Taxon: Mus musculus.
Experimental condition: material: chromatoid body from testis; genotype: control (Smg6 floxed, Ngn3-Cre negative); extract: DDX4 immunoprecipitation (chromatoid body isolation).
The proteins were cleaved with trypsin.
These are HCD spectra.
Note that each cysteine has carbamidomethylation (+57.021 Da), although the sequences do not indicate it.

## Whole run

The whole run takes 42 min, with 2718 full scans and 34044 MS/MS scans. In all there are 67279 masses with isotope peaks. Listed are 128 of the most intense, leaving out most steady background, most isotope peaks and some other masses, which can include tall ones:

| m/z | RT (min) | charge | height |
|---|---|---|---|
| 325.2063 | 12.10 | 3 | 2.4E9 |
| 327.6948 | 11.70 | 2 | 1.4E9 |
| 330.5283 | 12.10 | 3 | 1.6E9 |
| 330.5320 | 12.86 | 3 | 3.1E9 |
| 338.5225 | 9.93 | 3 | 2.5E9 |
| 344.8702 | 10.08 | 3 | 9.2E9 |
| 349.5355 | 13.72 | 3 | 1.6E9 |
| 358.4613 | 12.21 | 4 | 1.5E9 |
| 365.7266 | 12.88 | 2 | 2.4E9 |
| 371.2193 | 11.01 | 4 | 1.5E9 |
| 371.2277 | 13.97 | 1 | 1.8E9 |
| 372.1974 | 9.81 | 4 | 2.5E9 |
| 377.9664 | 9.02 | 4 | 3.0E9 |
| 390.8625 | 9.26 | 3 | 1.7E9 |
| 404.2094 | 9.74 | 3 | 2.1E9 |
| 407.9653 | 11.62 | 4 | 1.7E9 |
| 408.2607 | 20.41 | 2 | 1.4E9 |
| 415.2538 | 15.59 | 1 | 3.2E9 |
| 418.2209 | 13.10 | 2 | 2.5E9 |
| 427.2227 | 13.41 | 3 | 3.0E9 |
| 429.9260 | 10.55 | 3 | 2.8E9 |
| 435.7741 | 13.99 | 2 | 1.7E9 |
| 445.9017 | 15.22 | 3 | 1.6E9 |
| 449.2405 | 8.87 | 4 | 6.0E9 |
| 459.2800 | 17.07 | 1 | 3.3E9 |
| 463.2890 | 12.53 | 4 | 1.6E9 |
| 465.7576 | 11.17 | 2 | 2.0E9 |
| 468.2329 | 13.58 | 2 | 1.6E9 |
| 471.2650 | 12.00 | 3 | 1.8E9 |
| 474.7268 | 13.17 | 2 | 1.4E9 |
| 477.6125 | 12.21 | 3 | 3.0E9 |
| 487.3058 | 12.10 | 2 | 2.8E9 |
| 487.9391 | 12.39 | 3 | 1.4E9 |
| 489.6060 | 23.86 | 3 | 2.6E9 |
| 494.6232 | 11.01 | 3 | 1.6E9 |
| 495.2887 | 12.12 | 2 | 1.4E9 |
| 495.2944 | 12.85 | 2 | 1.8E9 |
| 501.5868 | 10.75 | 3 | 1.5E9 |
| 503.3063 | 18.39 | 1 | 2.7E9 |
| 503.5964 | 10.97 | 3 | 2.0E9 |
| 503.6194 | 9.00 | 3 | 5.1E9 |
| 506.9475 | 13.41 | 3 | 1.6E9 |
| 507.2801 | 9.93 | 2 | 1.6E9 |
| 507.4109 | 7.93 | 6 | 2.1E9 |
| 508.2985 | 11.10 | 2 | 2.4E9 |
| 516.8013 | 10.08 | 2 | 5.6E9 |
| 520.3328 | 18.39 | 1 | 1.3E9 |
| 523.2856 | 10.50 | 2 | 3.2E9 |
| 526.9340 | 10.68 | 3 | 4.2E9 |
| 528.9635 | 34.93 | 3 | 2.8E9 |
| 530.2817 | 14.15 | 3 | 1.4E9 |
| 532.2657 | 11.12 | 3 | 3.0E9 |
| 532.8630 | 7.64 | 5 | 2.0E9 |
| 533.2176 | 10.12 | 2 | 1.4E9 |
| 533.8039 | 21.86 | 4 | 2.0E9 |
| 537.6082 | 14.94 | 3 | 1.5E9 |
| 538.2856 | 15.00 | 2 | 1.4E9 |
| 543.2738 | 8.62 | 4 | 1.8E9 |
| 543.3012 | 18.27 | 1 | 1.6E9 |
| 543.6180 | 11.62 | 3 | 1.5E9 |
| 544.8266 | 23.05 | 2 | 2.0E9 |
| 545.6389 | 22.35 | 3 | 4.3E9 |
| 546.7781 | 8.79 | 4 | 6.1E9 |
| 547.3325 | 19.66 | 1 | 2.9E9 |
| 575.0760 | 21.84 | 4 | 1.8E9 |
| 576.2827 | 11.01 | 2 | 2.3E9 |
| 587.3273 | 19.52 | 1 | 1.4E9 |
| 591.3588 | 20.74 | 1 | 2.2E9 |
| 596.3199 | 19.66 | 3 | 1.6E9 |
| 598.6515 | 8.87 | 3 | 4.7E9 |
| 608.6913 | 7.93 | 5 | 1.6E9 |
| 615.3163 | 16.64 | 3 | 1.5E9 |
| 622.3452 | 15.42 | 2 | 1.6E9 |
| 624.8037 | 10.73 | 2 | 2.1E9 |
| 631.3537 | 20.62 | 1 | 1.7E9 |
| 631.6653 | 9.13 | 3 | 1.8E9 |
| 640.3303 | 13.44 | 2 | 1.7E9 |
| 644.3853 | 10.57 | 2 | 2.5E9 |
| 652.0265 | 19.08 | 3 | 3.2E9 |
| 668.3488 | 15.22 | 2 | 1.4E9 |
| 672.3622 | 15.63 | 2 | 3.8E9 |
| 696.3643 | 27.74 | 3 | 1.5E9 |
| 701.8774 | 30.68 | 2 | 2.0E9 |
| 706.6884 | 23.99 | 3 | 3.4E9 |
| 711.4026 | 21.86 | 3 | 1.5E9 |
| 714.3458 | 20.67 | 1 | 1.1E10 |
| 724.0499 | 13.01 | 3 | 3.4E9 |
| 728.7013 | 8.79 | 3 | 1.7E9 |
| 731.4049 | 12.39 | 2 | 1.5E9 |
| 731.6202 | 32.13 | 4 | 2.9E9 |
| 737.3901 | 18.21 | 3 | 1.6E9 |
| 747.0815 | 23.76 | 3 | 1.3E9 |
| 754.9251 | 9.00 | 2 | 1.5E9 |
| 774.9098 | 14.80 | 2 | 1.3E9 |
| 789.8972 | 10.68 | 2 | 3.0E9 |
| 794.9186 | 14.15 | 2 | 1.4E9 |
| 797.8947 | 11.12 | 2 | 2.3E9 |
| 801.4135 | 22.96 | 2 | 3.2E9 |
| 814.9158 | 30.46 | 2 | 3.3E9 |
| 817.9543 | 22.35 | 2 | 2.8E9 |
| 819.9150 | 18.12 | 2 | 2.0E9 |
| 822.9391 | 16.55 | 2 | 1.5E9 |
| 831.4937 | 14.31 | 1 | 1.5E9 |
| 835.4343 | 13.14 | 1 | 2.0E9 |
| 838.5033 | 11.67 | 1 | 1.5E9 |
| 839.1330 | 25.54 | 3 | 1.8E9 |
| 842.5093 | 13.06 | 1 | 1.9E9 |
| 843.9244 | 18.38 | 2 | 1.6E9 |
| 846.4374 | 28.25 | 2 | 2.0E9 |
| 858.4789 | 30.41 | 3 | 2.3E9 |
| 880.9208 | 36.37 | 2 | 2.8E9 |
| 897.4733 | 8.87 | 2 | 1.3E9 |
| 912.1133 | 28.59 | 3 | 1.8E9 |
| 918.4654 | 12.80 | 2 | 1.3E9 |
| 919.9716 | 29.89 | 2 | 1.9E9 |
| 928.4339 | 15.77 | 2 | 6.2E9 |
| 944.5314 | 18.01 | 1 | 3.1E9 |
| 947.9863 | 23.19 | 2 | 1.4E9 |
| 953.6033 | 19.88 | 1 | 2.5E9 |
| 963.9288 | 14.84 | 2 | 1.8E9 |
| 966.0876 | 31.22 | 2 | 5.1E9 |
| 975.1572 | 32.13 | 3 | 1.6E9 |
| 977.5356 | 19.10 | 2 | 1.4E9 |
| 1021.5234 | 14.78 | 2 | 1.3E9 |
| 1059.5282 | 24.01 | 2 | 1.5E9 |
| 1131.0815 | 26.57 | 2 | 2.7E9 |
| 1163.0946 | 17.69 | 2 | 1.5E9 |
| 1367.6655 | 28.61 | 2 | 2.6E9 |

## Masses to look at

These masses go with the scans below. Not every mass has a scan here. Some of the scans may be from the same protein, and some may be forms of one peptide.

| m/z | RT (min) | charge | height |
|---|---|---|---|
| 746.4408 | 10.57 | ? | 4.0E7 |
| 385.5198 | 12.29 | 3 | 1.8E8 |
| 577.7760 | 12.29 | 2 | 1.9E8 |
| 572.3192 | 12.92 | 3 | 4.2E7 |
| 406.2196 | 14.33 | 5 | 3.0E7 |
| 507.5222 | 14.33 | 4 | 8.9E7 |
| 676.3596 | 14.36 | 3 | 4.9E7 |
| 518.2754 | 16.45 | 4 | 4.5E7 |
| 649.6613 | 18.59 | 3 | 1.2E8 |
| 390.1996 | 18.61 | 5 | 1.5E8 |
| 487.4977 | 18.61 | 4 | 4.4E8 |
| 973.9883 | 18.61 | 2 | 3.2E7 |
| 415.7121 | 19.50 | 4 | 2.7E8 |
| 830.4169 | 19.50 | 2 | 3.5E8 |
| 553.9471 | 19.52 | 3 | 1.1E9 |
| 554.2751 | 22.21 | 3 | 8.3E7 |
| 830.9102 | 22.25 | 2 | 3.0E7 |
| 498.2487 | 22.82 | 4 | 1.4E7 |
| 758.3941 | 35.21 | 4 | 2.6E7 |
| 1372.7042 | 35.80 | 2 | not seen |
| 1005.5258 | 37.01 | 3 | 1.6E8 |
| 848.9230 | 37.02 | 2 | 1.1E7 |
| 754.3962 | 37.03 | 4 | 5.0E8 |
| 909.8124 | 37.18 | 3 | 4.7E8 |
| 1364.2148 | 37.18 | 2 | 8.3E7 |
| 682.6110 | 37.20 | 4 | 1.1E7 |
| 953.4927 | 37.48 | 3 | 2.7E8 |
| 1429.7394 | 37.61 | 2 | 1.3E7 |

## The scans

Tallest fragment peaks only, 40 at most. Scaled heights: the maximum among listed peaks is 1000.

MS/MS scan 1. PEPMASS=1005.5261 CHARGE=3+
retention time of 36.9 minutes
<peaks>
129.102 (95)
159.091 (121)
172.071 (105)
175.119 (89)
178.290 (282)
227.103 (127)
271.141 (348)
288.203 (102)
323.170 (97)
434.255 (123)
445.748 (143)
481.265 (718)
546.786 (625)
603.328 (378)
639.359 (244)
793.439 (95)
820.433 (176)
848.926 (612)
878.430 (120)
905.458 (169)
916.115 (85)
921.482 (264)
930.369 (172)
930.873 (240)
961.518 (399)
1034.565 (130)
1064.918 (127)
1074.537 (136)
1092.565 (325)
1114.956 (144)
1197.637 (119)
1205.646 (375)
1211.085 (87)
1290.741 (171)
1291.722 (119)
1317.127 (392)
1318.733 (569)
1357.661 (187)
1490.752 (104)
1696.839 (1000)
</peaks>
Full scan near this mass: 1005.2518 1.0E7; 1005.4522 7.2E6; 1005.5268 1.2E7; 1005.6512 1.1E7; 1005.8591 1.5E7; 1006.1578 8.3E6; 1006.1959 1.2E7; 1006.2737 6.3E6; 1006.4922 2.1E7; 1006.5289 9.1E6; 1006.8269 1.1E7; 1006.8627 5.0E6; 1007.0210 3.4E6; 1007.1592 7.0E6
Call: RGPGGTLPGPAMLIPELCYLTGLTDKMR
Chance of being right: 0.99
Also possible: none in contention
Peak annotations:
<peaks>
129.102 (95) <unassigned>
159.091 (121) <unassigned>
172.071 (105) <unassigned>
175.119 (89) <y1>
178.290 (282) <unassigned>
227.103 (127) <int(PE)>
271.141 (348) <unassigned>
288.203 (102) <unassigned>
323.170 (97) <int(PGPA)>
434.255 (123) <y3>
445.748 (143) <b10^2+>
481.265 (718) <b11^2+>
546.786 (625) <b12^2+>
603.328 (378) <b13^2+>
639.359 (244) <b7>
793.439 (95) <b9>
820.433 (176) <y7>
848.926 (612) <y14^2+>
878.430 (120) <unassigned>
905.458 (169) <y15^2+>
916.115 (85) <unassigned>
921.482 (264) <y8>
930.369 (172) <unassigned>
930.873 (240) <unassigned>
961.518 (399) <b11>
1034.565 (130) <y9>
1064.918 (127) <unassigned>
1074.537 (136) <unassigned>
1092.565 (325) <b12>
1114.956 (144) <unassigned>
1197.637 (119) <y10>
1205.646 (375) <b13>
1211.085 (87) <unassigned>
1290.741 (171) <a14>
1291.722 (119) <unassigned>
1317.127 (392) <unassigned>
1318.733 (569) <b14>
1357.661 (187) <y11>
1490.752 (104) <unassigned>
1696.839 (1000) <y14>
</peaks>

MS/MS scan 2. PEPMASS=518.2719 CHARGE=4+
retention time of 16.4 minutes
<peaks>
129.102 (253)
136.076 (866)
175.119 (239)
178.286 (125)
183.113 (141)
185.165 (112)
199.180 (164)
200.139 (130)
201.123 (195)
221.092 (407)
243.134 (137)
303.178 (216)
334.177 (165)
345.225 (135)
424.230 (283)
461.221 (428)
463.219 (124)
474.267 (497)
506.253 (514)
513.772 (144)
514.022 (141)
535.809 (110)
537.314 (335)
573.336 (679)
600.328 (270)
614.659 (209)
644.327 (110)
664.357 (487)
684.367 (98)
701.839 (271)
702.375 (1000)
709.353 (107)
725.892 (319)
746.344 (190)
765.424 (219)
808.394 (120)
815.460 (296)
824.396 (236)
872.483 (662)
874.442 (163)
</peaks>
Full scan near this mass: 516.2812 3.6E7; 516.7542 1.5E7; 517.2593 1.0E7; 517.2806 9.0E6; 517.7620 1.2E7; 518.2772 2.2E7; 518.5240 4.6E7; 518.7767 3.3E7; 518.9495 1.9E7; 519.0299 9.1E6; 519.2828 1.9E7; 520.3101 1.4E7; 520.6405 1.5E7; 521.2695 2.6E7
Call: EVGRLIDYIHKDDNVQR
Chance of being right: 0.99
Also possible: none in contention
Peak annotations:
<peaks>
129.102 (253) <unassigned>
136.076 (866) <imm Y>
175.119 (239) <y1>
178.286 (125) <unassigned>
183.113 (141) <unassigned>
185.165 (112) <unassigned>
199.180 (164) <unassigned>
200.139 (130) <unassigned>
201.123 (195) <a2>
221.092 (407) <unassigned>
243.134 (137) <unassigned>
303.178 (216) <y2>
334.177 (165) <unassigned>
345.225 (135) <unassigned>
424.230 (283) <b4-18>
461.221 (428) <unassigned>
463.219 (124) <unassigned>
474.267 (497) <unassigned>
506.253 (514) <y8^2+>
513.772 (144) <parent-18^4+>
514.022 (141) <parent-17^4+>
535.809 (110) <unassigned>
537.314 (335) <b5-18>
573.336 (679) <unassigned>
600.328 (270) <unassigned>
614.659 (209) <y15^3+>
644.327 (110) <y10^2+>
664.357 (487) <unassigned>
684.367 (98) <unassigned>
701.839 (271) <y11^2+>
702.375 (1000) <unassigned>
709.353 (107) <unassigned>
725.892 (319) <unassigned>
746.344 (190) <y6>
765.424 (219) <b7-18>
808.394 (120) <unassigned>
815.460 (296) <unassigned>
824.396 (236) <unassigned>
872.483 (662) <unassigned>
874.442 (163) <y7>
</peaks>

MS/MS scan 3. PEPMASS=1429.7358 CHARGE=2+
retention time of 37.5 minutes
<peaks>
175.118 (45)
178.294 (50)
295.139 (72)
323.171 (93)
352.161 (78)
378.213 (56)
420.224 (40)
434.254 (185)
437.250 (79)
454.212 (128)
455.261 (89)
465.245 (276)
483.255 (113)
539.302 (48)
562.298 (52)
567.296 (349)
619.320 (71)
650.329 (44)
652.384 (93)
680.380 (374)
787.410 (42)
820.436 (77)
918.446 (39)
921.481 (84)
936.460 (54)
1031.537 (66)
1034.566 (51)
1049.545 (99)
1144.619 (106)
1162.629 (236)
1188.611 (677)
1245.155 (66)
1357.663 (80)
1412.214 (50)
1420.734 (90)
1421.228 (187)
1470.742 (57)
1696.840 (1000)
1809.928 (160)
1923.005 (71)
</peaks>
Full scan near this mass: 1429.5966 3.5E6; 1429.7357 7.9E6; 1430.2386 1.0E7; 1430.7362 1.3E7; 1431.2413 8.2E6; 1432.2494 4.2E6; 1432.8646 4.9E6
Compared with scan 1, the neutral mass is about 156.10 Da lighter. Shared peaks include scan 1's y1, y3, y7, y8, y9, y11 and y14. Moved by the same mass: scan 1's b7 to 483.255 (b6 here), b12 to 936.460 (b11 here), b13 to 1049.545 (b12 here), b14 to 1162.629 (b13 here).
Call: GPGGTLPGPAMLIPELCYLTGLTDKMR
Chance of being right: 0.99
Also possible: none in contention
Peak annotations:
<peaks>
175.118 (45) <y1>
178.294 (50) <unassigned>
295.139 (72) <unassigned>
323.171 (93) <int(PGPA)>
352.161 (78) <b5-18>
378.213 (56) <unassigned>
420.224 (40) <unassigned>
434.254 (185) <y3>
437.250 (79) <unassigned>
454.212 (128) <int(PGPAM)>
455.261 (89) <a6>
465.245 (276) <b6-18>
483.255 (113) <b6>
539.302 (48) <unassigned>
562.298 (52) <b7-18>
567.296 (349) <int(PGPAML)>
619.320 (71) <b8-18>
650.329 (44) <y5>
652.384 (93) <unassigned>
680.380 (374) <unassigned>
787.410 (42) <b10-18>
820.436 (77) <y7>
918.446 (39) <b11-18>
921.481 (84) <y8>
936.460 (54) <b11>
1031.537 (66) <b12-18>
1034.566 (51) <y9>
1049.545 (99) <b12>
1144.619 (106) <b13-18>
1162.629 (236) <b13>
1188.611 (677) <y21^2+>
1245.155 (66) <y22^2+>
1357.663 (80) <y11>
1412.214 (50) <unassigned>
1420.734 (90) <parent-18^2+>
1421.228 (187) <parent-17^2+>
1470.742 (57) <y12>
1696.840 (1000) <y14>
1809.928 (160) <y15>
1923.005 (71) <y16>
</peaks>

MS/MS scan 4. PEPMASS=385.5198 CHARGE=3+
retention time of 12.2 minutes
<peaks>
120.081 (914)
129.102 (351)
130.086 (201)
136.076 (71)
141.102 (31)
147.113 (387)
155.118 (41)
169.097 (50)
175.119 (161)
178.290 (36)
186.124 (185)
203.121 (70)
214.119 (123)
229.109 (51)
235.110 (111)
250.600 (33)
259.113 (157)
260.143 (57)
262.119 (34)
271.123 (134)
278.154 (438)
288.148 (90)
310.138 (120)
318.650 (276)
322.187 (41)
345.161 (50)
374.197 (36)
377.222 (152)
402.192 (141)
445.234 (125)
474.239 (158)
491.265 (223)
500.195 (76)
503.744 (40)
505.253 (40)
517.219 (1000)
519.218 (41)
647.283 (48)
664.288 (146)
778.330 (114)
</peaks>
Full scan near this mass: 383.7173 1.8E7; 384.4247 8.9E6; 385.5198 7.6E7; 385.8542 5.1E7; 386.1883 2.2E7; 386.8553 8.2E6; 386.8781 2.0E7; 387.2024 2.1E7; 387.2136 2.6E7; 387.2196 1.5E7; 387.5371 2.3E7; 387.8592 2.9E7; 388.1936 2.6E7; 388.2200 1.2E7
Call: MRNDFNVMK
Chance of being right: 0.99
Also possible: none in contention
Peak annotations:
<peaks>
120.081 (914) <imm F>
129.102 (351) <y1-18>
130.086 (201) <y1-17>
136.076 (71) <unassigned>
141.102 (31) <unassigned>
147.113 (387) <y1>
155.118 (41) <unassigned>
169.097 (50) <unassigned>
175.119 (161) <unassigned>
178.290 (36) <unassigned>
186.124 (185) <int(NV-28)>
203.121 (70) <unassigned>
214.119 (123) <int(NV)>
229.109 (51) <unassigned>
235.110 (111) <unassigned>
250.600 (33) <b4-17^2+>
259.113 (157) <b4^2+>
260.143 (57) <y2-18>
262.119 (34) <int(FN)>
271.123 (134) <b2-17>
278.154 (438) <y2>
288.148 (90) <b2>
310.138 (120) <unassigned>
318.650 (276) <unassigned>
322.187 (41) <unassigned>
345.161 (50) <int(NVM)>
374.197 (36) <a3>
377.222 (152) <y3>
402.192 (141) <b3>
445.234 (125) <unassigned>
474.239 (158) <y4-17>
491.265 (223) <y4>
500.195 (76) <b4-17>
503.744 (40) <y8-17^2+>
505.253 (40) <unassigned>
517.219 (1000) <b4>
519.218 (41) <unassigned>
647.283 (48) <unassigned>
664.288 (146) <b5>
778.330 (114) <b6>
</peaks>

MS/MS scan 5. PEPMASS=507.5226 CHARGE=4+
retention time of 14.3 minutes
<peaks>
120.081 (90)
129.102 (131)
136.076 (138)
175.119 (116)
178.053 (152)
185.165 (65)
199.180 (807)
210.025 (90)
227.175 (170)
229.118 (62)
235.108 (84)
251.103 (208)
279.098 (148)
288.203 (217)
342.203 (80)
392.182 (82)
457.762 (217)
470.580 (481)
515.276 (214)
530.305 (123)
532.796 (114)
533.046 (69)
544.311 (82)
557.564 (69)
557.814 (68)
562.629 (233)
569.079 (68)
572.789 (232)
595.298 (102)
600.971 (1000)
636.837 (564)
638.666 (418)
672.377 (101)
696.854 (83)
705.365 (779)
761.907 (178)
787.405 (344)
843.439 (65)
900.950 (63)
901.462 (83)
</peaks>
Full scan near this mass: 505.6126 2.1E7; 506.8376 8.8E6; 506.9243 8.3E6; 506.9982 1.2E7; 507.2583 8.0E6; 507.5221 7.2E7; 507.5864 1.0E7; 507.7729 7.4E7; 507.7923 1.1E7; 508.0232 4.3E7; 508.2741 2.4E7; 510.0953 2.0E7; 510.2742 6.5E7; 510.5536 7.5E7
Call: LIDYIHKDDNVQRELR
Chance of being right: 0.99
Also possible: none in contention
Peak annotations:
<peaks>
120.081 (90) <unassigned>
129.102 (131) <unassigned>
136.076 (138) <imm Y>
175.119 (116) <y1>
178.053 (152) <unassigned>
185.165 (65) <unassigned>
199.180 (807) <a2>
210.025 (90) <unassigned>
227.175 (170) <b2>
229.118 (62) <int(ID)>
235.108 (84) <unassigned>
251.103 (208) <int(DY-28)>
279.098 (148) <int(DY)>
288.203 (217) <y2>
342.203 (80) <b3>
392.182 (82) <int(IDY)>
457.762 (217) <y7^2+>
470.580 (481) <y11^3+>
515.276 (214) <y8^2+>
530.305 (123) <unassigned>
532.796 (114) <unassigned>
533.046 (69) <unassigned>
544.311 (82) <unassigned>
557.564 (69) <unassigned>
557.814 (68) <unassigned>
562.629 (233) <y13^3+>
569.079 (68) <unassigned>
572.789 (232) <y9^2+>
595.298 (102) <unassigned>
600.971 (1000) <y14^3+>
636.837 (564) <y10^2+>
638.666 (418) <y15^3+>
672.377 (101) <unassigned>
696.854 (83) <y11-17^2+>
705.365 (779) <y11^2+>
761.907 (178) <y12^2+>
787.405 (344) <unassigned>
843.439 (65) <y13^2+>
900.950 (63) <y14^2+>
901.462 (83) <unassigned>
</peaks>

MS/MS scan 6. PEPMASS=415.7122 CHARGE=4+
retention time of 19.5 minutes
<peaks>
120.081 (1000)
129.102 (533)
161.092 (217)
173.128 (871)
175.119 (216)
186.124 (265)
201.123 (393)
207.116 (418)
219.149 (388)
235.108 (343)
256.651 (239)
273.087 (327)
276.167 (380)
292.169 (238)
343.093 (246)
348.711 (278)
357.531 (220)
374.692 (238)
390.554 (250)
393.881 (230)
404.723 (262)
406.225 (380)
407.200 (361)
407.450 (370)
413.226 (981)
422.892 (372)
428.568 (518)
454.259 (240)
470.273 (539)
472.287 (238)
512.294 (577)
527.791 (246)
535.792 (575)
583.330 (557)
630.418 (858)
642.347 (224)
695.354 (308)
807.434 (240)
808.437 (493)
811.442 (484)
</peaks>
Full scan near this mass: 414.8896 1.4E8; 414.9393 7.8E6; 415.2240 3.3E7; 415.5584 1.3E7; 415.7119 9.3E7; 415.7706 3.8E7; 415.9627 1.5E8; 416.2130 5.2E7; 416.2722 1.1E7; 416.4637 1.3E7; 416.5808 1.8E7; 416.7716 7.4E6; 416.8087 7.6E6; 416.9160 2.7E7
Call: NDFNVMKDLAVHTR
Chance of being right: 0.99
Also possible: none in contention
Peak annotations:
<peaks>
120.081 (1000) <imm F>
129.102 (533) <unassigned>
161.092 (217) <unassigned>
173.128 (871) <unassigned>
175.119 (216) <y1>
186.124 (265) <unassigned>
201.123 (393) <unassigned>
207.116 (418) <y3^2+>
219.149 (388) <unassigned>
235.108 (343) <unassigned>
256.651 (239) <y4^2+>
273.087 (327) <unassigned>
276.167 (380) <y2>
292.169 (238) <y5^2+>
343.093 (246) <unassigned>
348.711 (278) <y6^2+>
357.531 (220) <y9^3+>
374.692 (238) <unassigned>
390.554 (250) <y10^3+>
393.881 (230) <unassigned>
404.723 (262) <unassigned>
406.225 (380) <y7^2+>
407.200 (361) <unassigned>
407.450 (370) <unassigned>
413.226 (981) <y3>
422.892 (372) <unassigned>
428.568 (518) <y11^3+>
454.259 (240) <unassigned>
470.273 (539) <y8^2+>
472.287 (238) <unassigned>
512.294 (577) <y4>
527.791 (246) <unassigned>
535.792 (575) <y9^2+>
583.330 (557) <y5>
630.418 (858) <unassigned>
642.347 (224) <y11^2+>
695.354 (308) <unassigned>
807.434 (240) <unassigned>
808.437 (493) <unassigned>
811.442 (484) <y7>
</peaks>

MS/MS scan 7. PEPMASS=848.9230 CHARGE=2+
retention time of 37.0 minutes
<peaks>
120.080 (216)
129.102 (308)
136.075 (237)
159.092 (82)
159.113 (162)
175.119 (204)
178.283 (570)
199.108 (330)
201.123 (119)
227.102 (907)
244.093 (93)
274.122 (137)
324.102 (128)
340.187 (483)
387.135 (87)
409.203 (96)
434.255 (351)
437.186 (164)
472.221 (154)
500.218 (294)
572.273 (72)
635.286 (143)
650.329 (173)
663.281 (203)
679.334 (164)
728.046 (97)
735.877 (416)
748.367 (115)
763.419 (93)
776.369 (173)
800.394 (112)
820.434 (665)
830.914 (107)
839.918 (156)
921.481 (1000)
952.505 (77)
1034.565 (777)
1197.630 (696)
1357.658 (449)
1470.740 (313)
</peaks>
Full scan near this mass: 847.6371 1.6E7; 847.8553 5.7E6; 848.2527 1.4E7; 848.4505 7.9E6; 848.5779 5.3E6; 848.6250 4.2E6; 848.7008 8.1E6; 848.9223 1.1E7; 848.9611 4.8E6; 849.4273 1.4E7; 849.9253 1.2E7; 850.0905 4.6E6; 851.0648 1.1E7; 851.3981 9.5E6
Relative to scan 3, the neutral mass is about 1161.63 Da lighter. Recurring here: scan 3's y1, y3, y5, y7, y8, y9, y11 and y12.
Call: PELCYLTGLTDKMR
Chance of being right: 0.99
Also possible: none in contention
Peak annotations:
<peaks>
120.080 (216) <unassigned>
129.102 (308) <unassigned>
136.075 (237) <imm Y>
159.092 (82) <unassigned>
159.113 (162) <unassigned>
175.119 (204) <y1>
178.283 (570) <unassigned>
199.108 (330) <a2>
201.123 (119) <unassigned>
227.102 (907) <b2>
244.093 (93) <unassigned>
274.122 (137) <int(LC)>
324.102 (128) <int(CY)>
340.187 (483) <b3>
387.135 (87) <unassigned>
409.203 (96) <unassigned>
434.255 (351) <y3>
437.186 (164) <int(LCY)>
472.221 (154) <a4>
500.218 (294) <b4>
572.273 (72) <unassigned>
635.286 (143) <a5>
650.329 (173) <y5>
663.281 (203) <b5>
679.334 (164) <y11^2+>
728.046 (97) <unassigned>
735.877 (416) <y12^2+>
748.367 (115) <a6>
763.419 (93) <y6>
776.369 (173) <b6>
800.394 (112) <y13^2+>
820.434 (665) <y7>
830.914 (107) <unassigned>
839.918 (156) <parent-18^2+>
921.481 (1000) <y8>
952.505 (77) <unassigned>
1034.565 (777) <y9>
1197.630 (696) <y10>
1357.658 (449) <y11>
1470.740 (313) <y12>
</peaks>

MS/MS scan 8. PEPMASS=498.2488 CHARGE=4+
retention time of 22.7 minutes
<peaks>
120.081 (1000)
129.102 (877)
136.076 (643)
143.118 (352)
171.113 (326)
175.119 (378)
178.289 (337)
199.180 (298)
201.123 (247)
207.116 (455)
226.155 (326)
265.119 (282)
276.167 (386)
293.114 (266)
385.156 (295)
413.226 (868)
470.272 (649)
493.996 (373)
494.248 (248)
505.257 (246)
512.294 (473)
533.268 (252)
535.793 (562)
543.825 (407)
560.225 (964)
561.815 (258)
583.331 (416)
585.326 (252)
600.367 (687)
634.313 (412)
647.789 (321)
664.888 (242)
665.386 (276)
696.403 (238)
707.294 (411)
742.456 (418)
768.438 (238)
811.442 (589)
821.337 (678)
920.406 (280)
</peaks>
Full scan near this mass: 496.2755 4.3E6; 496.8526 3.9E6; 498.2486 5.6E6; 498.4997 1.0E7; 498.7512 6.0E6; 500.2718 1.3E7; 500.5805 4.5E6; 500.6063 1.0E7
Compared with scan 6, the neutral mass is about 330.15 Da heavier. Recurring here: scan 6's y2, y3, y3^2+, y4, y5, y7, y8^2+ and y9^2+.
Call: [Carbamyl]-MRNDFNVMKDLAVHTR
Chance of being right: 0.75
Also possible: none in contention
Peak annotations:
<peaks>
120.081 (1000) <imm F>
129.102 (877) <unassigned>
136.076 (643) <unassigned>
143.118 (352) <int(AV-28)>
171.113 (326) <int(AV)>
175.119 (378) <y1>
178.289 (337) <unassigned>
199.180 (298) <unassigned>
201.123 (247) <unassigned>
207.116 (455) <y3^2+>
226.155 (326) <unassigned>
265.119 (282) <unassigned>
276.167 (386) <y2>
293.114 (266) <unassigned>
385.156 (295) <unassigned>
413.226 (868) <y3>
470.272 (649) <y8^2+>
493.996 (373) <parent-17^4+>
494.248 (248) <parent-17^4+ iso1>
505.257 (246) <unassigned>
512.294 (473) <y4>
533.268 (252) <unassigned>
535.793 (562) <y9^2+>
543.825 (407) <unassigned>
560.225 (964) <b4>
561.815 (258) <unassigned>
583.331 (416) <y5>
585.326 (252) <y10^2+>
600.367 (687) <unassigned>
634.313 (412) <unassigned>
647.789 (321) <b10^2+>
664.888 (242) <unassigned>
665.386 (276) <unassigned>
696.403 (238) <unassigned>
707.294 (411) <b5>
742.456 (418) <unassigned>
768.438 (238) <unassigned>
811.442 (589) <y7>
821.337 (678) <b6>
920.406 (280) <b7>
</peaks>

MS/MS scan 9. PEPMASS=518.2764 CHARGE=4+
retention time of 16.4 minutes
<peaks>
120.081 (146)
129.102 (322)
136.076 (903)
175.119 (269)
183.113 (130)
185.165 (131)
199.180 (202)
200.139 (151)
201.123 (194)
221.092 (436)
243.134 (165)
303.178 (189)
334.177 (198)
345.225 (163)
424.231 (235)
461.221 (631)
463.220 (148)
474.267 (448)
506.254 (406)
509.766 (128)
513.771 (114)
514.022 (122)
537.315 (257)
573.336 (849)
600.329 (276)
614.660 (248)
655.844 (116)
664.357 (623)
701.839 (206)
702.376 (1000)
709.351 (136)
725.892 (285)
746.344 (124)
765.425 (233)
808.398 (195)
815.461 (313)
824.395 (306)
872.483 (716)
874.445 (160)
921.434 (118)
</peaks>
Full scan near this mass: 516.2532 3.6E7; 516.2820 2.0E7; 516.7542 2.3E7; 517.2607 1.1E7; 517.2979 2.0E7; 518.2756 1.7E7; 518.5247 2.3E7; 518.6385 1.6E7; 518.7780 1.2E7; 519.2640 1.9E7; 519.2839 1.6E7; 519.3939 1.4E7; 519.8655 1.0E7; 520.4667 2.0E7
Same precursor as scan 2 and at about the same time. Shared peaks include scan 2's y1, y2, y6, y7, y8^2+, y11^2+ and y15^3+.
Call: EVGRLIDYIHKDDNVQR
Chance of being right: 0.90
Also possible: none in contention
Peak annotations:
<peaks>
120.081 (146) <unassigned>
129.102 (322) <unassigned>
136.076 (903) <imm Y>
175.119 (269) <y1>
183.113 (130) <unassigned>
185.165 (131) <unassigned>
199.180 (202) <unassigned>
200.139 (151) <unassigned>
201.123 (194) <a2>
221.092 (436) <unassigned>
243.134 (165) <unassigned>
303.178 (189) <y2>
334.177 (198) <unassigned>
345.225 (163) <unassigned>
424.231 (235) <b4-18>
461.221 (631) <unassigned>
463.220 (148) <unassigned>
474.267 (448) <unassigned>
506.254 (406) <y8^2+>
509.766 (128) <unassigned>
513.771 (114) <parent-18^4+>
514.022 (122) <parent-17^4+>
537.315 (257) <b5-18>
573.336 (849) <unassigned>
600.329 (276) <unassigned>
614.660 (248) <y15^3+>
655.844 (116) <unassigned>
664.357 (623) <unassigned>
701.839 (206) <y11^2+>
702.376 (1000) <unassigned>
709.351 (136) <unassigned>
725.892 (285) <unassigned>
746.344 (124) <y6>
765.425 (233) <b7-18>
808.398 (195) <unassigned>
815.461 (313) <unassigned>
824.395 (306) <unassigned>
872.483 (716) <unassigned>
874.445 (160) <y7>
921.434 (118) <unassigned>
</peaks>

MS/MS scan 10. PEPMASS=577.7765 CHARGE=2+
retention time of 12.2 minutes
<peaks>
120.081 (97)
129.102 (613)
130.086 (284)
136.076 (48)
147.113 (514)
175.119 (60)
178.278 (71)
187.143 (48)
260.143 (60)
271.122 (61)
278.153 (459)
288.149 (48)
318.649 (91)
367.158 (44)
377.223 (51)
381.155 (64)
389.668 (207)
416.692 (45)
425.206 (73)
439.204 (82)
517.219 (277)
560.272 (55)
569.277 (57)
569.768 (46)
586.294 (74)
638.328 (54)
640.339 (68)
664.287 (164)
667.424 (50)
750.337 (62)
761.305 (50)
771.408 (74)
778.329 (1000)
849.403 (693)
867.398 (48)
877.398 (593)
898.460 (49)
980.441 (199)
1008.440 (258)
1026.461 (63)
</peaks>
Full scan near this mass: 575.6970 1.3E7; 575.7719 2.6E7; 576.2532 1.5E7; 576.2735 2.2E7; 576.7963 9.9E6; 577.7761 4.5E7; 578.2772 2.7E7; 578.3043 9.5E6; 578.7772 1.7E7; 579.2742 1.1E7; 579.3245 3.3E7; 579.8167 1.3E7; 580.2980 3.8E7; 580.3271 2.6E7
Same neutral mass as scan 4, in a different charge state and at about the same time. Shared peaks include that scan's b2, b4, b5, b6, y1, y2 and y3.
Call: MRNDFNVMK
Chance of being right: 0.99
Also possible: none in contention
Peak annotations:
<peaks>
120.081 (97) <imm F>
129.102 (613) <y1-18>
130.086 (284) <y1-17>
136.076 (48) <unassigned>
147.113 (514) <y1>
175.119 (60) <unassigned>
178.278 (71) <unassigned>
187.143 (48) <unassigned>
260.143 (60) <y2-18>
271.122 (61) <b2-17>
278.153 (459) <y2>
288.149 (48) <b2>
318.649 (91) <unassigned>
367.158 (44) <unassigned>
377.223 (51) <y3>
381.155 (64) <b6-17^2+>
389.668 (207) <b6^2+>
416.692 (45) <unassigned>
425.206 (73) <unassigned>
439.204 (82) <b7^2+>
517.219 (277) <b4>
560.272 (55) <unassigned>
569.277 (57) <unassigned>
569.768 (46) <unassigned>
586.294 (74) <unassigned>
638.328 (54) <y5>
640.339 (68) <unassigned>
664.287 (164) <b5>
667.424 (50) <unassigned>
750.337 (62) <a6>
761.305 (50) <b6-17>
771.408 (74) <unassigned>
778.329 (1000) <b6>
849.403 (693) <a7>
867.398 (48) <y7>
877.398 (593) <b7>
898.460 (49) <unassigned>
980.441 (199) <a8>
1008.440 (258) <b8>
1026.461 (63) <unassigned>
</peaks>

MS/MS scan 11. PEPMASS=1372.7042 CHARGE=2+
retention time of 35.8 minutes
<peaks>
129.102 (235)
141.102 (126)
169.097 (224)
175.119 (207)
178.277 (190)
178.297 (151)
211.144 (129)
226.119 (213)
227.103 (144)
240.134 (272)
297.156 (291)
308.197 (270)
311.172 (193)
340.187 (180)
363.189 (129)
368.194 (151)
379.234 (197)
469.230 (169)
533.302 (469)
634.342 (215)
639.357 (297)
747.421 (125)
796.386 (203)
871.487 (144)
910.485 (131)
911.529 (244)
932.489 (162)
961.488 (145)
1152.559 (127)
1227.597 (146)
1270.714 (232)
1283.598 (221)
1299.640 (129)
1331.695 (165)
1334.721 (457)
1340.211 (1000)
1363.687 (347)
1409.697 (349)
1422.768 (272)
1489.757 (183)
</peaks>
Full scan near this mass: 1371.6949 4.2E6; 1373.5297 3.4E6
Call: RGPGGTLPGPAM[Oxidation]LIPELCYLTGLTDK with an M+1 precursor
Chance of being right: 0.40
Also possible: none in contention
Peak annotations:
<peaks>
129.102 (235) <y1-18>
141.102 (126) <unassigned>
169.097 (224) <unassigned>
175.119 (207) <unassigned>
178.277 (190) <unassigned>
178.297 (151) <unassigned>
211.144 (129) <unassigned>
226.119 (213) <int(GPA)>
227.103 (144) <unassigned>
240.134 (272) <unassigned>
297.156 (291) <unassigned>
308.197 (270) <unassigned>
311.172 (193) <unassigned>
340.187 (180) <int(IPE)>
363.189 (129) <y3>
368.194 (151) <unassigned>
379.234 (197) <unassigned>
469.230 (169) <unassigned>
533.302 (469) <y5>
634.342 (215) <y6>
639.357 (297) <b7>
747.421 (125) <y7>
796.386 (203) <unassigned>
871.487 (144) <unassigned>
910.485 (131) <y8>
911.529 (244) <unassigned>
932.489 (162) <unassigned>
961.488 (145) <unassigned>
1152.559 (127) <unassigned>
1227.597 (146) <unassigned>
1270.714 (232) <unassigned>
1283.598 (221) <unassigned>
1299.640 (129) <unassigned>
1331.695 (165) <unassigned>
1334.721 (457) <b14>
1340.211 (1000) <parent-64^2+>
1363.687 (347) <parent-17^2+>
1409.697 (349) <y12>
1422.768 (272) <unassigned>
1489.757 (183) <unassigned>
</peaks>

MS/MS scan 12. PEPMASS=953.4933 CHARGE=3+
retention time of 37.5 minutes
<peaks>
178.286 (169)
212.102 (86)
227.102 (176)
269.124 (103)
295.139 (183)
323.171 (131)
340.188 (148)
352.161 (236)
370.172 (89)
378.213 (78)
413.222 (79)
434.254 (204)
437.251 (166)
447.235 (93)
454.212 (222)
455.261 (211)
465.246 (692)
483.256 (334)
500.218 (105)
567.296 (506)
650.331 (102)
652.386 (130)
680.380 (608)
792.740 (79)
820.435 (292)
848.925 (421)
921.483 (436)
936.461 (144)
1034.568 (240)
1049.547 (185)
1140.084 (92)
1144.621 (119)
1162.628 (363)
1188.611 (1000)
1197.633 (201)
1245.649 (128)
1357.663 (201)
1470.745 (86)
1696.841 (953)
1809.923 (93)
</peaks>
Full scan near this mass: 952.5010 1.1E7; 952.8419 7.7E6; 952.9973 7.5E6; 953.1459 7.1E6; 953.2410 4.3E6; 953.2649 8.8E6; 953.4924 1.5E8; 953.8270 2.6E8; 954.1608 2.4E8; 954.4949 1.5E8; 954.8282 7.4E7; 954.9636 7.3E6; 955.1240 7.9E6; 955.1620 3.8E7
The same neutral mass as scan 3, at another charge and at about the same time. Shared peaks include that scan's y7, y8, y9, y11, y12, y14, y15 and y21^2+.
Call: GPGGTLPGPAMLIPELCYLTGLTDKMR
Chance of being right: 0.98
Also possible: none in contention
Peak annotations:
<peaks>
178.286 (169) <unassigned>
212.102 (86) <b3>
227.102 (176) <int(PE)>
269.124 (103) <b4>
295.139 (183) <unassigned>
323.171 (131) <int(PGPA)>
340.188 (148) <int(IPE)>
352.161 (236) <b5-18>
370.172 (89) <b5>
378.213 (78) <unassigned>
413.222 (79) <int(PAML)>
434.254 (204) <y3>
437.251 (166) <unassigned>
447.235 (93) <unassigned>
454.212 (222) <int(PGPAM)>
455.261 (211) <a6>
465.246 (692) <b6-18>
483.256 (334) <b6>
500.218 (105) <int(PELC)>
567.296 (506) <int(PGPAML)>
650.331 (102) <y5>
652.386 (130) <unassigned>
680.380 (608) <unassigned>
792.740 (79) <unassigned>
820.435 (292) <y7>
848.925 (421) <y14^2+>
921.483 (436) <y8>
936.461 (144) <b11>
1034.568 (240) <y9>
1049.547 (185) <b12>
1140.084 (92) <y20^2+>
1144.621 (119) <b13-18>
1162.628 (363) <b13>
1188.611 (1000) <y21^2+>
1197.633 (201) <y10>
1245.649 (128) <unassigned>
1357.663 (201) <y11>
1470.745 (86) <y12>
1696.841 (953) <y14>
1809.923 (93) <y15>
</peaks>

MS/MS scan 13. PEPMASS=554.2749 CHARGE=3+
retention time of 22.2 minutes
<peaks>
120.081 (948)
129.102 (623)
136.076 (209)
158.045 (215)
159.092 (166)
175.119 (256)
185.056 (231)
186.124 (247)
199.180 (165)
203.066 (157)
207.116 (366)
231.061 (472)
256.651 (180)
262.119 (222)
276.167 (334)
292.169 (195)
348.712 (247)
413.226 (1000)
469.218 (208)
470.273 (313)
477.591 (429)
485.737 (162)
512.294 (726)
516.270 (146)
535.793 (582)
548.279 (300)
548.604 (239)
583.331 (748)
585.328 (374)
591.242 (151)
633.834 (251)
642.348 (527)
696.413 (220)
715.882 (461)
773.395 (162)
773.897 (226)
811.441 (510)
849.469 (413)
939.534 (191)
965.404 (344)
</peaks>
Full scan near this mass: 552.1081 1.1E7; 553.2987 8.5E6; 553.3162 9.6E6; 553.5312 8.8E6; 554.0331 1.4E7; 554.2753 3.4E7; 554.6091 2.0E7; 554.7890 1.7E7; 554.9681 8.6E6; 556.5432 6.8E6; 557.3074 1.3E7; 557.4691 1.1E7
Relative to scan 6, this peptide measures about 0.98 Da heavier. Shared peaks include scan 6's y4^2+, y5, y5^2+, y6^2+, y7, y8^2+, y9^2+ and y11^2+.
Call: N[Deamidated]DFNVMKDLAVHTR
Chance of being right: 0.99
Also possible: none in contention
Peak annotations:
<peaks>
120.081 (948) <imm F>
129.102 (623) <unassigned>
136.076 (209) <unassigned>
158.045 (215) <unassigned>
159.092 (166) <unassigned>
175.119 (256) <y1>
185.056 (231) <unassigned>
186.124 (247) <unassigned>
199.180 (165) <unassigned>
203.066 (157) <a2>
207.116 (366) <y3^2+>
231.061 (472) <b2>
256.651 (180) <y4^2+>
262.119 (222) <int(FN)>
276.167 (334) <y2>
292.169 (195) <y5^2+>
348.712 (247) <y6^2+>
413.226 (1000) <y3>
469.218 (208) <unassigned>
470.273 (313) <y8^2+>
477.591 (429) <y12^3+>
485.737 (162) <unassigned>
512.294 (726) <y4>
516.270 (146) <unassigned>
535.793 (582) <y9^2+>
548.279 (300) <unassigned>
548.604 (239) <parent-17^3+>
583.331 (748) <y5>
585.328 (374) <y10^2+>
591.242 (151) <b5>
633.834 (251) <y11-17^2+>
642.348 (527) <y11^2+>
696.413 (220) <y6>
715.882 (461) <y12^2+>
773.395 (162) <y13^2+>
773.897 (226) <y13^2+ iso1>
811.441 (510) <y7>
849.469 (413) <unassigned>
939.534 (191) <y8>
965.404 (344) <b8>
</peaks>

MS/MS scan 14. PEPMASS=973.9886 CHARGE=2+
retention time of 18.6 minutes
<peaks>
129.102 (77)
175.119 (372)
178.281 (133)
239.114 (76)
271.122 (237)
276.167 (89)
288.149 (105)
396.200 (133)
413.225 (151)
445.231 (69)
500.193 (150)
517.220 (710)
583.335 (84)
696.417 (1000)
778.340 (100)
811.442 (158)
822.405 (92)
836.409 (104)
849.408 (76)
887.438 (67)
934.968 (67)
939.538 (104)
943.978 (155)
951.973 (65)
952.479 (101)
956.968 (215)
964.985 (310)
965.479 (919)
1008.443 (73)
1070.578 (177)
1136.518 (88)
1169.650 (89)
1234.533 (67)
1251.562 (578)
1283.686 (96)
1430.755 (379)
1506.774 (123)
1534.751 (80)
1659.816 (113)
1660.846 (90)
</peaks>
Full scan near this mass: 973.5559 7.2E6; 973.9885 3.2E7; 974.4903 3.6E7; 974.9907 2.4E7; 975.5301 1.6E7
Against scan 6, this peptide measures about 287.14 Da heavier. The peaks in common include that scan's y1, y2, y3, y5 and y7.
Call: MRNDFNVMKDLAVHTR
Chance of being right: 0.99
Also possible: none in contention
Peak annotations:
<peaks>
129.102 (77) <unassigned>
175.119 (372) <y1>
178.281 (133) <unassigned>
239.114 (76) <int(HT)>
271.122 (237) <b2-17>
276.167 (89) <y2>
288.149 (105) <b2>
396.200 (133) <y3-17>
413.225 (151) <y3>
445.231 (69) <unassigned>
500.193 (150) <b4-17>
517.220 (710) <b4>
583.335 (84) <y5>
696.417 (1000) <y6>
778.340 (100) <unassigned>
811.442 (158) <y7>
822.405 (92) <unassigned>
836.409 (104) <b14^2+>
849.408 (76) <unassigned>
887.438 (67) <unassigned>
934.968 (67) <unassigned>
939.538 (104) <y8>
943.978 (155) <unassigned>
951.973 (65) <unassigned>
952.479 (101) <unassigned>
956.968 (215) <unassigned>
964.985 (310) <parent-18^2+>
965.479 (919) <parent-17^2+>
1008.443 (73) <b8>
1070.578 (177) <y9>
1136.518 (88) <unassigned>
1169.650 (89) <y10>
1234.533 (67) <b10-17>
1251.562 (578) <b10>
1283.686 (96) <y11>
1430.755 (379) <y12>
1506.774 (123) <unassigned>
1534.751 (80) <b13>
1659.816 (113) <y14>
1660.846 (90) <unassigned>
</peaks>

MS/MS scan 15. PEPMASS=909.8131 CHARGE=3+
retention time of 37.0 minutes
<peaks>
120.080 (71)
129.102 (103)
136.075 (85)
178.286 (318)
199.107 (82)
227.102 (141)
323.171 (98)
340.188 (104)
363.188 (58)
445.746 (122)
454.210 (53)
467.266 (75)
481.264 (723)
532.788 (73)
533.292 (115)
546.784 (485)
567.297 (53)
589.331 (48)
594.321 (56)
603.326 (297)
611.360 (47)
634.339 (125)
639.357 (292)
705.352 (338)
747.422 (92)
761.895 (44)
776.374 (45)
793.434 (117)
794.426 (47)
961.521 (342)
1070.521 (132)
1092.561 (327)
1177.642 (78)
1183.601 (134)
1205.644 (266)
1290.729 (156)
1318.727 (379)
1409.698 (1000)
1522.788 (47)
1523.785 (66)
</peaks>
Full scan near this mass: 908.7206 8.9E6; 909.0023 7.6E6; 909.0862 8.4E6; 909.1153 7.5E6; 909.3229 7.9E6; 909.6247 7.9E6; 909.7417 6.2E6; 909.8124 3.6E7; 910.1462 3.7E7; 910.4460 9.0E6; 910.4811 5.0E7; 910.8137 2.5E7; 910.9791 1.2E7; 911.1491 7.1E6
Compared with scan 1, the neutral mass is about 287.14 Da lighter. Shared peaks include that scan's b10^2+, b11, b11^2+, b12, b12^2+, b13, b13^2+ and b14. Shifted by that mass: that scan's y7 to 533.292 (y5 here), y8 to 634.339 (y6 here), y9 to 747.422 (y7 here), y11 to 1070.521 (y9 here), y14 to 1409.698 (y12 here).
Call: RGPGGTLPGPAMLIPELCYLTGLTDK
Chance of being right: 0.99
Also possible: none in contention
Peak annotations:
<peaks>
120.080 (71) <unassigned>
129.102 (103) <y1-18>
136.075 (85) <imm Y>
178.286 (318) <unassigned>
199.107 (82) <int(PE-28)>
227.102 (141) <int(PE)>
323.171 (98) <int(PGPA)>
340.188 (104) <int(IPE)>
363.188 (58) <y3>
445.746 (122) <b10^2+>
454.210 (53) <int(PGPAM)>
467.266 (75) <unassigned>
481.264 (723) <b11^2+>
532.788 (73) <unassigned>
533.292 (115) <y5>
546.784 (485) <b12^2+>
567.297 (53) <int(PGPAML)>
589.331 (48) <unassigned>
594.321 (56) <b13-18^2+>
603.326 (297) <b13^2+>
611.360 (47) <a7>
634.339 (125) <y6>
639.357 (292) <b7>
705.352 (338) <y12^2+>
747.422 (92) <y7>
761.895 (44) <y13^2+>
776.374 (45) <unassigned>
793.434 (117) <b9>
794.426 (47) <unassigned>
961.521 (342) <b11>
1070.521 (132) <y9>
1092.561 (327) <b12>
1177.642 (78) <a13>
1183.601 (134) <y10>
1205.644 (266) <b13>
1290.729 (156) <a14>
1318.727 (379) <b14>
1409.698 (1000) <y12>
1522.788 (47) <y13>
1523.785 (66) <y13 iso1>
</peaks>

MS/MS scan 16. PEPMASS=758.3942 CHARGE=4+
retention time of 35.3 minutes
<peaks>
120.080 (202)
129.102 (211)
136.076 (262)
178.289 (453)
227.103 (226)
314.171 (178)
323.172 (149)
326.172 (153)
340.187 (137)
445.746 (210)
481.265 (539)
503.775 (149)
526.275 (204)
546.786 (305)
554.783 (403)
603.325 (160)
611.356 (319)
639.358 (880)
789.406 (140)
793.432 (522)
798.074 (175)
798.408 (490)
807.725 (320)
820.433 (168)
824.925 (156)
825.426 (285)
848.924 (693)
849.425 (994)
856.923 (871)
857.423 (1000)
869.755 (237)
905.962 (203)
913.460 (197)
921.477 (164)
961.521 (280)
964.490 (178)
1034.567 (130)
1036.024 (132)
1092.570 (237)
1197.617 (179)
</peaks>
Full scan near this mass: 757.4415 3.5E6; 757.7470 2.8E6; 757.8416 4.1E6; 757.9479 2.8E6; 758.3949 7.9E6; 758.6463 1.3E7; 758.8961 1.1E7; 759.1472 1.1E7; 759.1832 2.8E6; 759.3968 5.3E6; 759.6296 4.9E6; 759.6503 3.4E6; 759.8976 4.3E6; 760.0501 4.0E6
Compared with scan 1, the neutral mass is about 15.99 Da heavier. Recurring here: scan 1's b9, b10^2+, b11, b11^2+, y7, y8, y9 and y14^2+. Moved by the same mass, divided by the ion's charge: scan 1's b12^2+ to 554.783.
Call: RGPGGTLPGPAM[Oxidation]LIPELCYLTGLTDKMR
Chance of being right: 0.55
Also possible: RGPGGTLPGPAMLIP[Oxidation]ELCYLTGLTDKMR, probability 0.35
Peak annotations (first sequence):
<peaks>
120.080 (202) <unassigned>
129.102 (211) <unassigned>
136.076 (262) <imm Y>
178.289 (453) <unassigned>
227.103 (226) <unassigned>
314.171 (178) <unassigned>
323.172 (149) <int(PGPA)>
326.172 (153) <unassigned>
340.187 (137) <int(IPE)>
445.746 (210) <b10^2+>
481.265 (539) <b11^2+>
503.775 (149) <unassigned>
526.275 (204) <b6>
546.786 (305) <unassigned>
554.783 (403) <b12^2+>
603.325 (160) <unassigned>
611.356 (319) <unassigned>
639.358 (880) <b7>
789.406 (140) <unassigned>
793.432 (522) <b9>
798.074 (175) <y21^3+>
798.408 (490) <y21^3+ iso1>
807.725 (320) <unassigned>
820.433 (168) <y7>
824.925 (156) <unassigned>
825.426 (285) <unassigned>
848.924 (693) <y14^2+>
849.425 (994) <y14^2+ iso1>
856.923 (871) <unassigned>
857.423 (1000) <unassigned>
869.755 (237) <unassigned>
905.962 (203) <unassigned>
913.460 (197) <unassigned>
921.477 (164) <y8>
961.521 (280) <b11>
964.490 (178) <unassigned>
1034.567 (130) <y9>
1036.024 (132) <unassigned>
1092.570 (237) <unassigned>
1197.617 (179) <unassigned>
</peaks>

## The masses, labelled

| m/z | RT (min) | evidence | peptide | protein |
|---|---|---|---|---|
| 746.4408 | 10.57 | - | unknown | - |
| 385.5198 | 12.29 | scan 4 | MRNDFNVMK | Piwil1 |
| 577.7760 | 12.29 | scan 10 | MRNDFNVMK | Piwil1 |
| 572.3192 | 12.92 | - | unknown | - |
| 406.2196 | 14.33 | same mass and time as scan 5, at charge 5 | LIDYIHKDDNVQRELR | Piwil1 |
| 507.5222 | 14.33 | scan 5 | LIDYIHKDDNVQRELR | Piwil1 |
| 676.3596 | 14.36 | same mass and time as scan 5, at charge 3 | LIDYIHKDDNVQRELR | Piwil1 |
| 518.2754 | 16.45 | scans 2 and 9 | EVGRLIDYIHKDDNVQR | Piwil1 |
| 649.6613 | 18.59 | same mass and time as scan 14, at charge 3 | MRNDFNVMKDLAVHTR | Piwil1 |
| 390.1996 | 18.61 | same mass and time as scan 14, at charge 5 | MRNDFNVMKDLAVHTR | Piwil1 |
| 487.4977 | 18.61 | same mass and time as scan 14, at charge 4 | MRNDFNVMKDLAVHTR | Piwil1 |
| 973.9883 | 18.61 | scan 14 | MRNDFNVMKDLAVHTR | Piwil1 |
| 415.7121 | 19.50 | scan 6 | NDFNVMKDLAVHTR | Piwil1 |
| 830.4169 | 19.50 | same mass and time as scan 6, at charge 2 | NDFNVMKDLAVHTR | Piwil1 |
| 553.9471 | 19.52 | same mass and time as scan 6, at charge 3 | NDFNVMKDLAVHTR | Piwil1 |
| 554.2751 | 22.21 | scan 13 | N[Deamidated]DFNVMKDLAVHTR | Piwil1 |
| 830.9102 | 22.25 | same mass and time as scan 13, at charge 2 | N[Deamidated]DFNVMKDLAVHTR | Piwil1 |
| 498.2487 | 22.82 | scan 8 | [Carbamyl]-MRNDFNVMKDLAVHTR (uncertain) | Piwil1, if the peptide is right |
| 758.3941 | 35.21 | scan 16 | RGPGGTLPGPAM[Oxidation]LIPELCYLTGLTDKMR (site uncertain) | Piwil1 |
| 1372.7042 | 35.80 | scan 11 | RGPGGTLPGPAM[Oxidation]LIPELCYLTGLTDK with an M+1 precursor (only a guess) | Piwil1, if the peptide is right |
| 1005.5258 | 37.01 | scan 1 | RGPGGTLPGPAMLIPELCYLTGLTDKMR | Piwil1 |
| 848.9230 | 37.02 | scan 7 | PELCYLTGLTDKMR | Piwil1 |
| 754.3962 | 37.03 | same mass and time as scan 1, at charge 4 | RGPGGTLPGPAMLIPELCYLTGLTDKMR | Piwil1 |
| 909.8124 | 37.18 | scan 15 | RGPGGTLPGPAMLIPELCYLTGLTDK | Piwil1 |
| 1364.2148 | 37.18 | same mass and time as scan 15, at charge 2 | RGPGGTLPGPAMLIPELCYLTGLTDK | Piwil1 |
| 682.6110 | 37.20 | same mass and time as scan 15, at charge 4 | RGPGGTLPGPAMLIPELCYLTGLTDK | Piwil1 |
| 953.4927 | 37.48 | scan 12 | GPGGTLPGPAMLIPELCYLTGLTDKMR | Piwil1 |
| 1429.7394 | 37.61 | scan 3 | GPGGTLPGPAMLIPELCYLTGLTDKMR | Piwil1 |

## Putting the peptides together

- Scans 1, 2, 3, 4, 5, 6, 7, 9, 10, 12, 13, 14, 15 and 16: 9 peptides of Piwi-like protein 1 (Piwil1, Q9JMB7). These scans cover residues 371-412 and 421-440 of its 862 residues. Scans 8 and 11 may belong here too.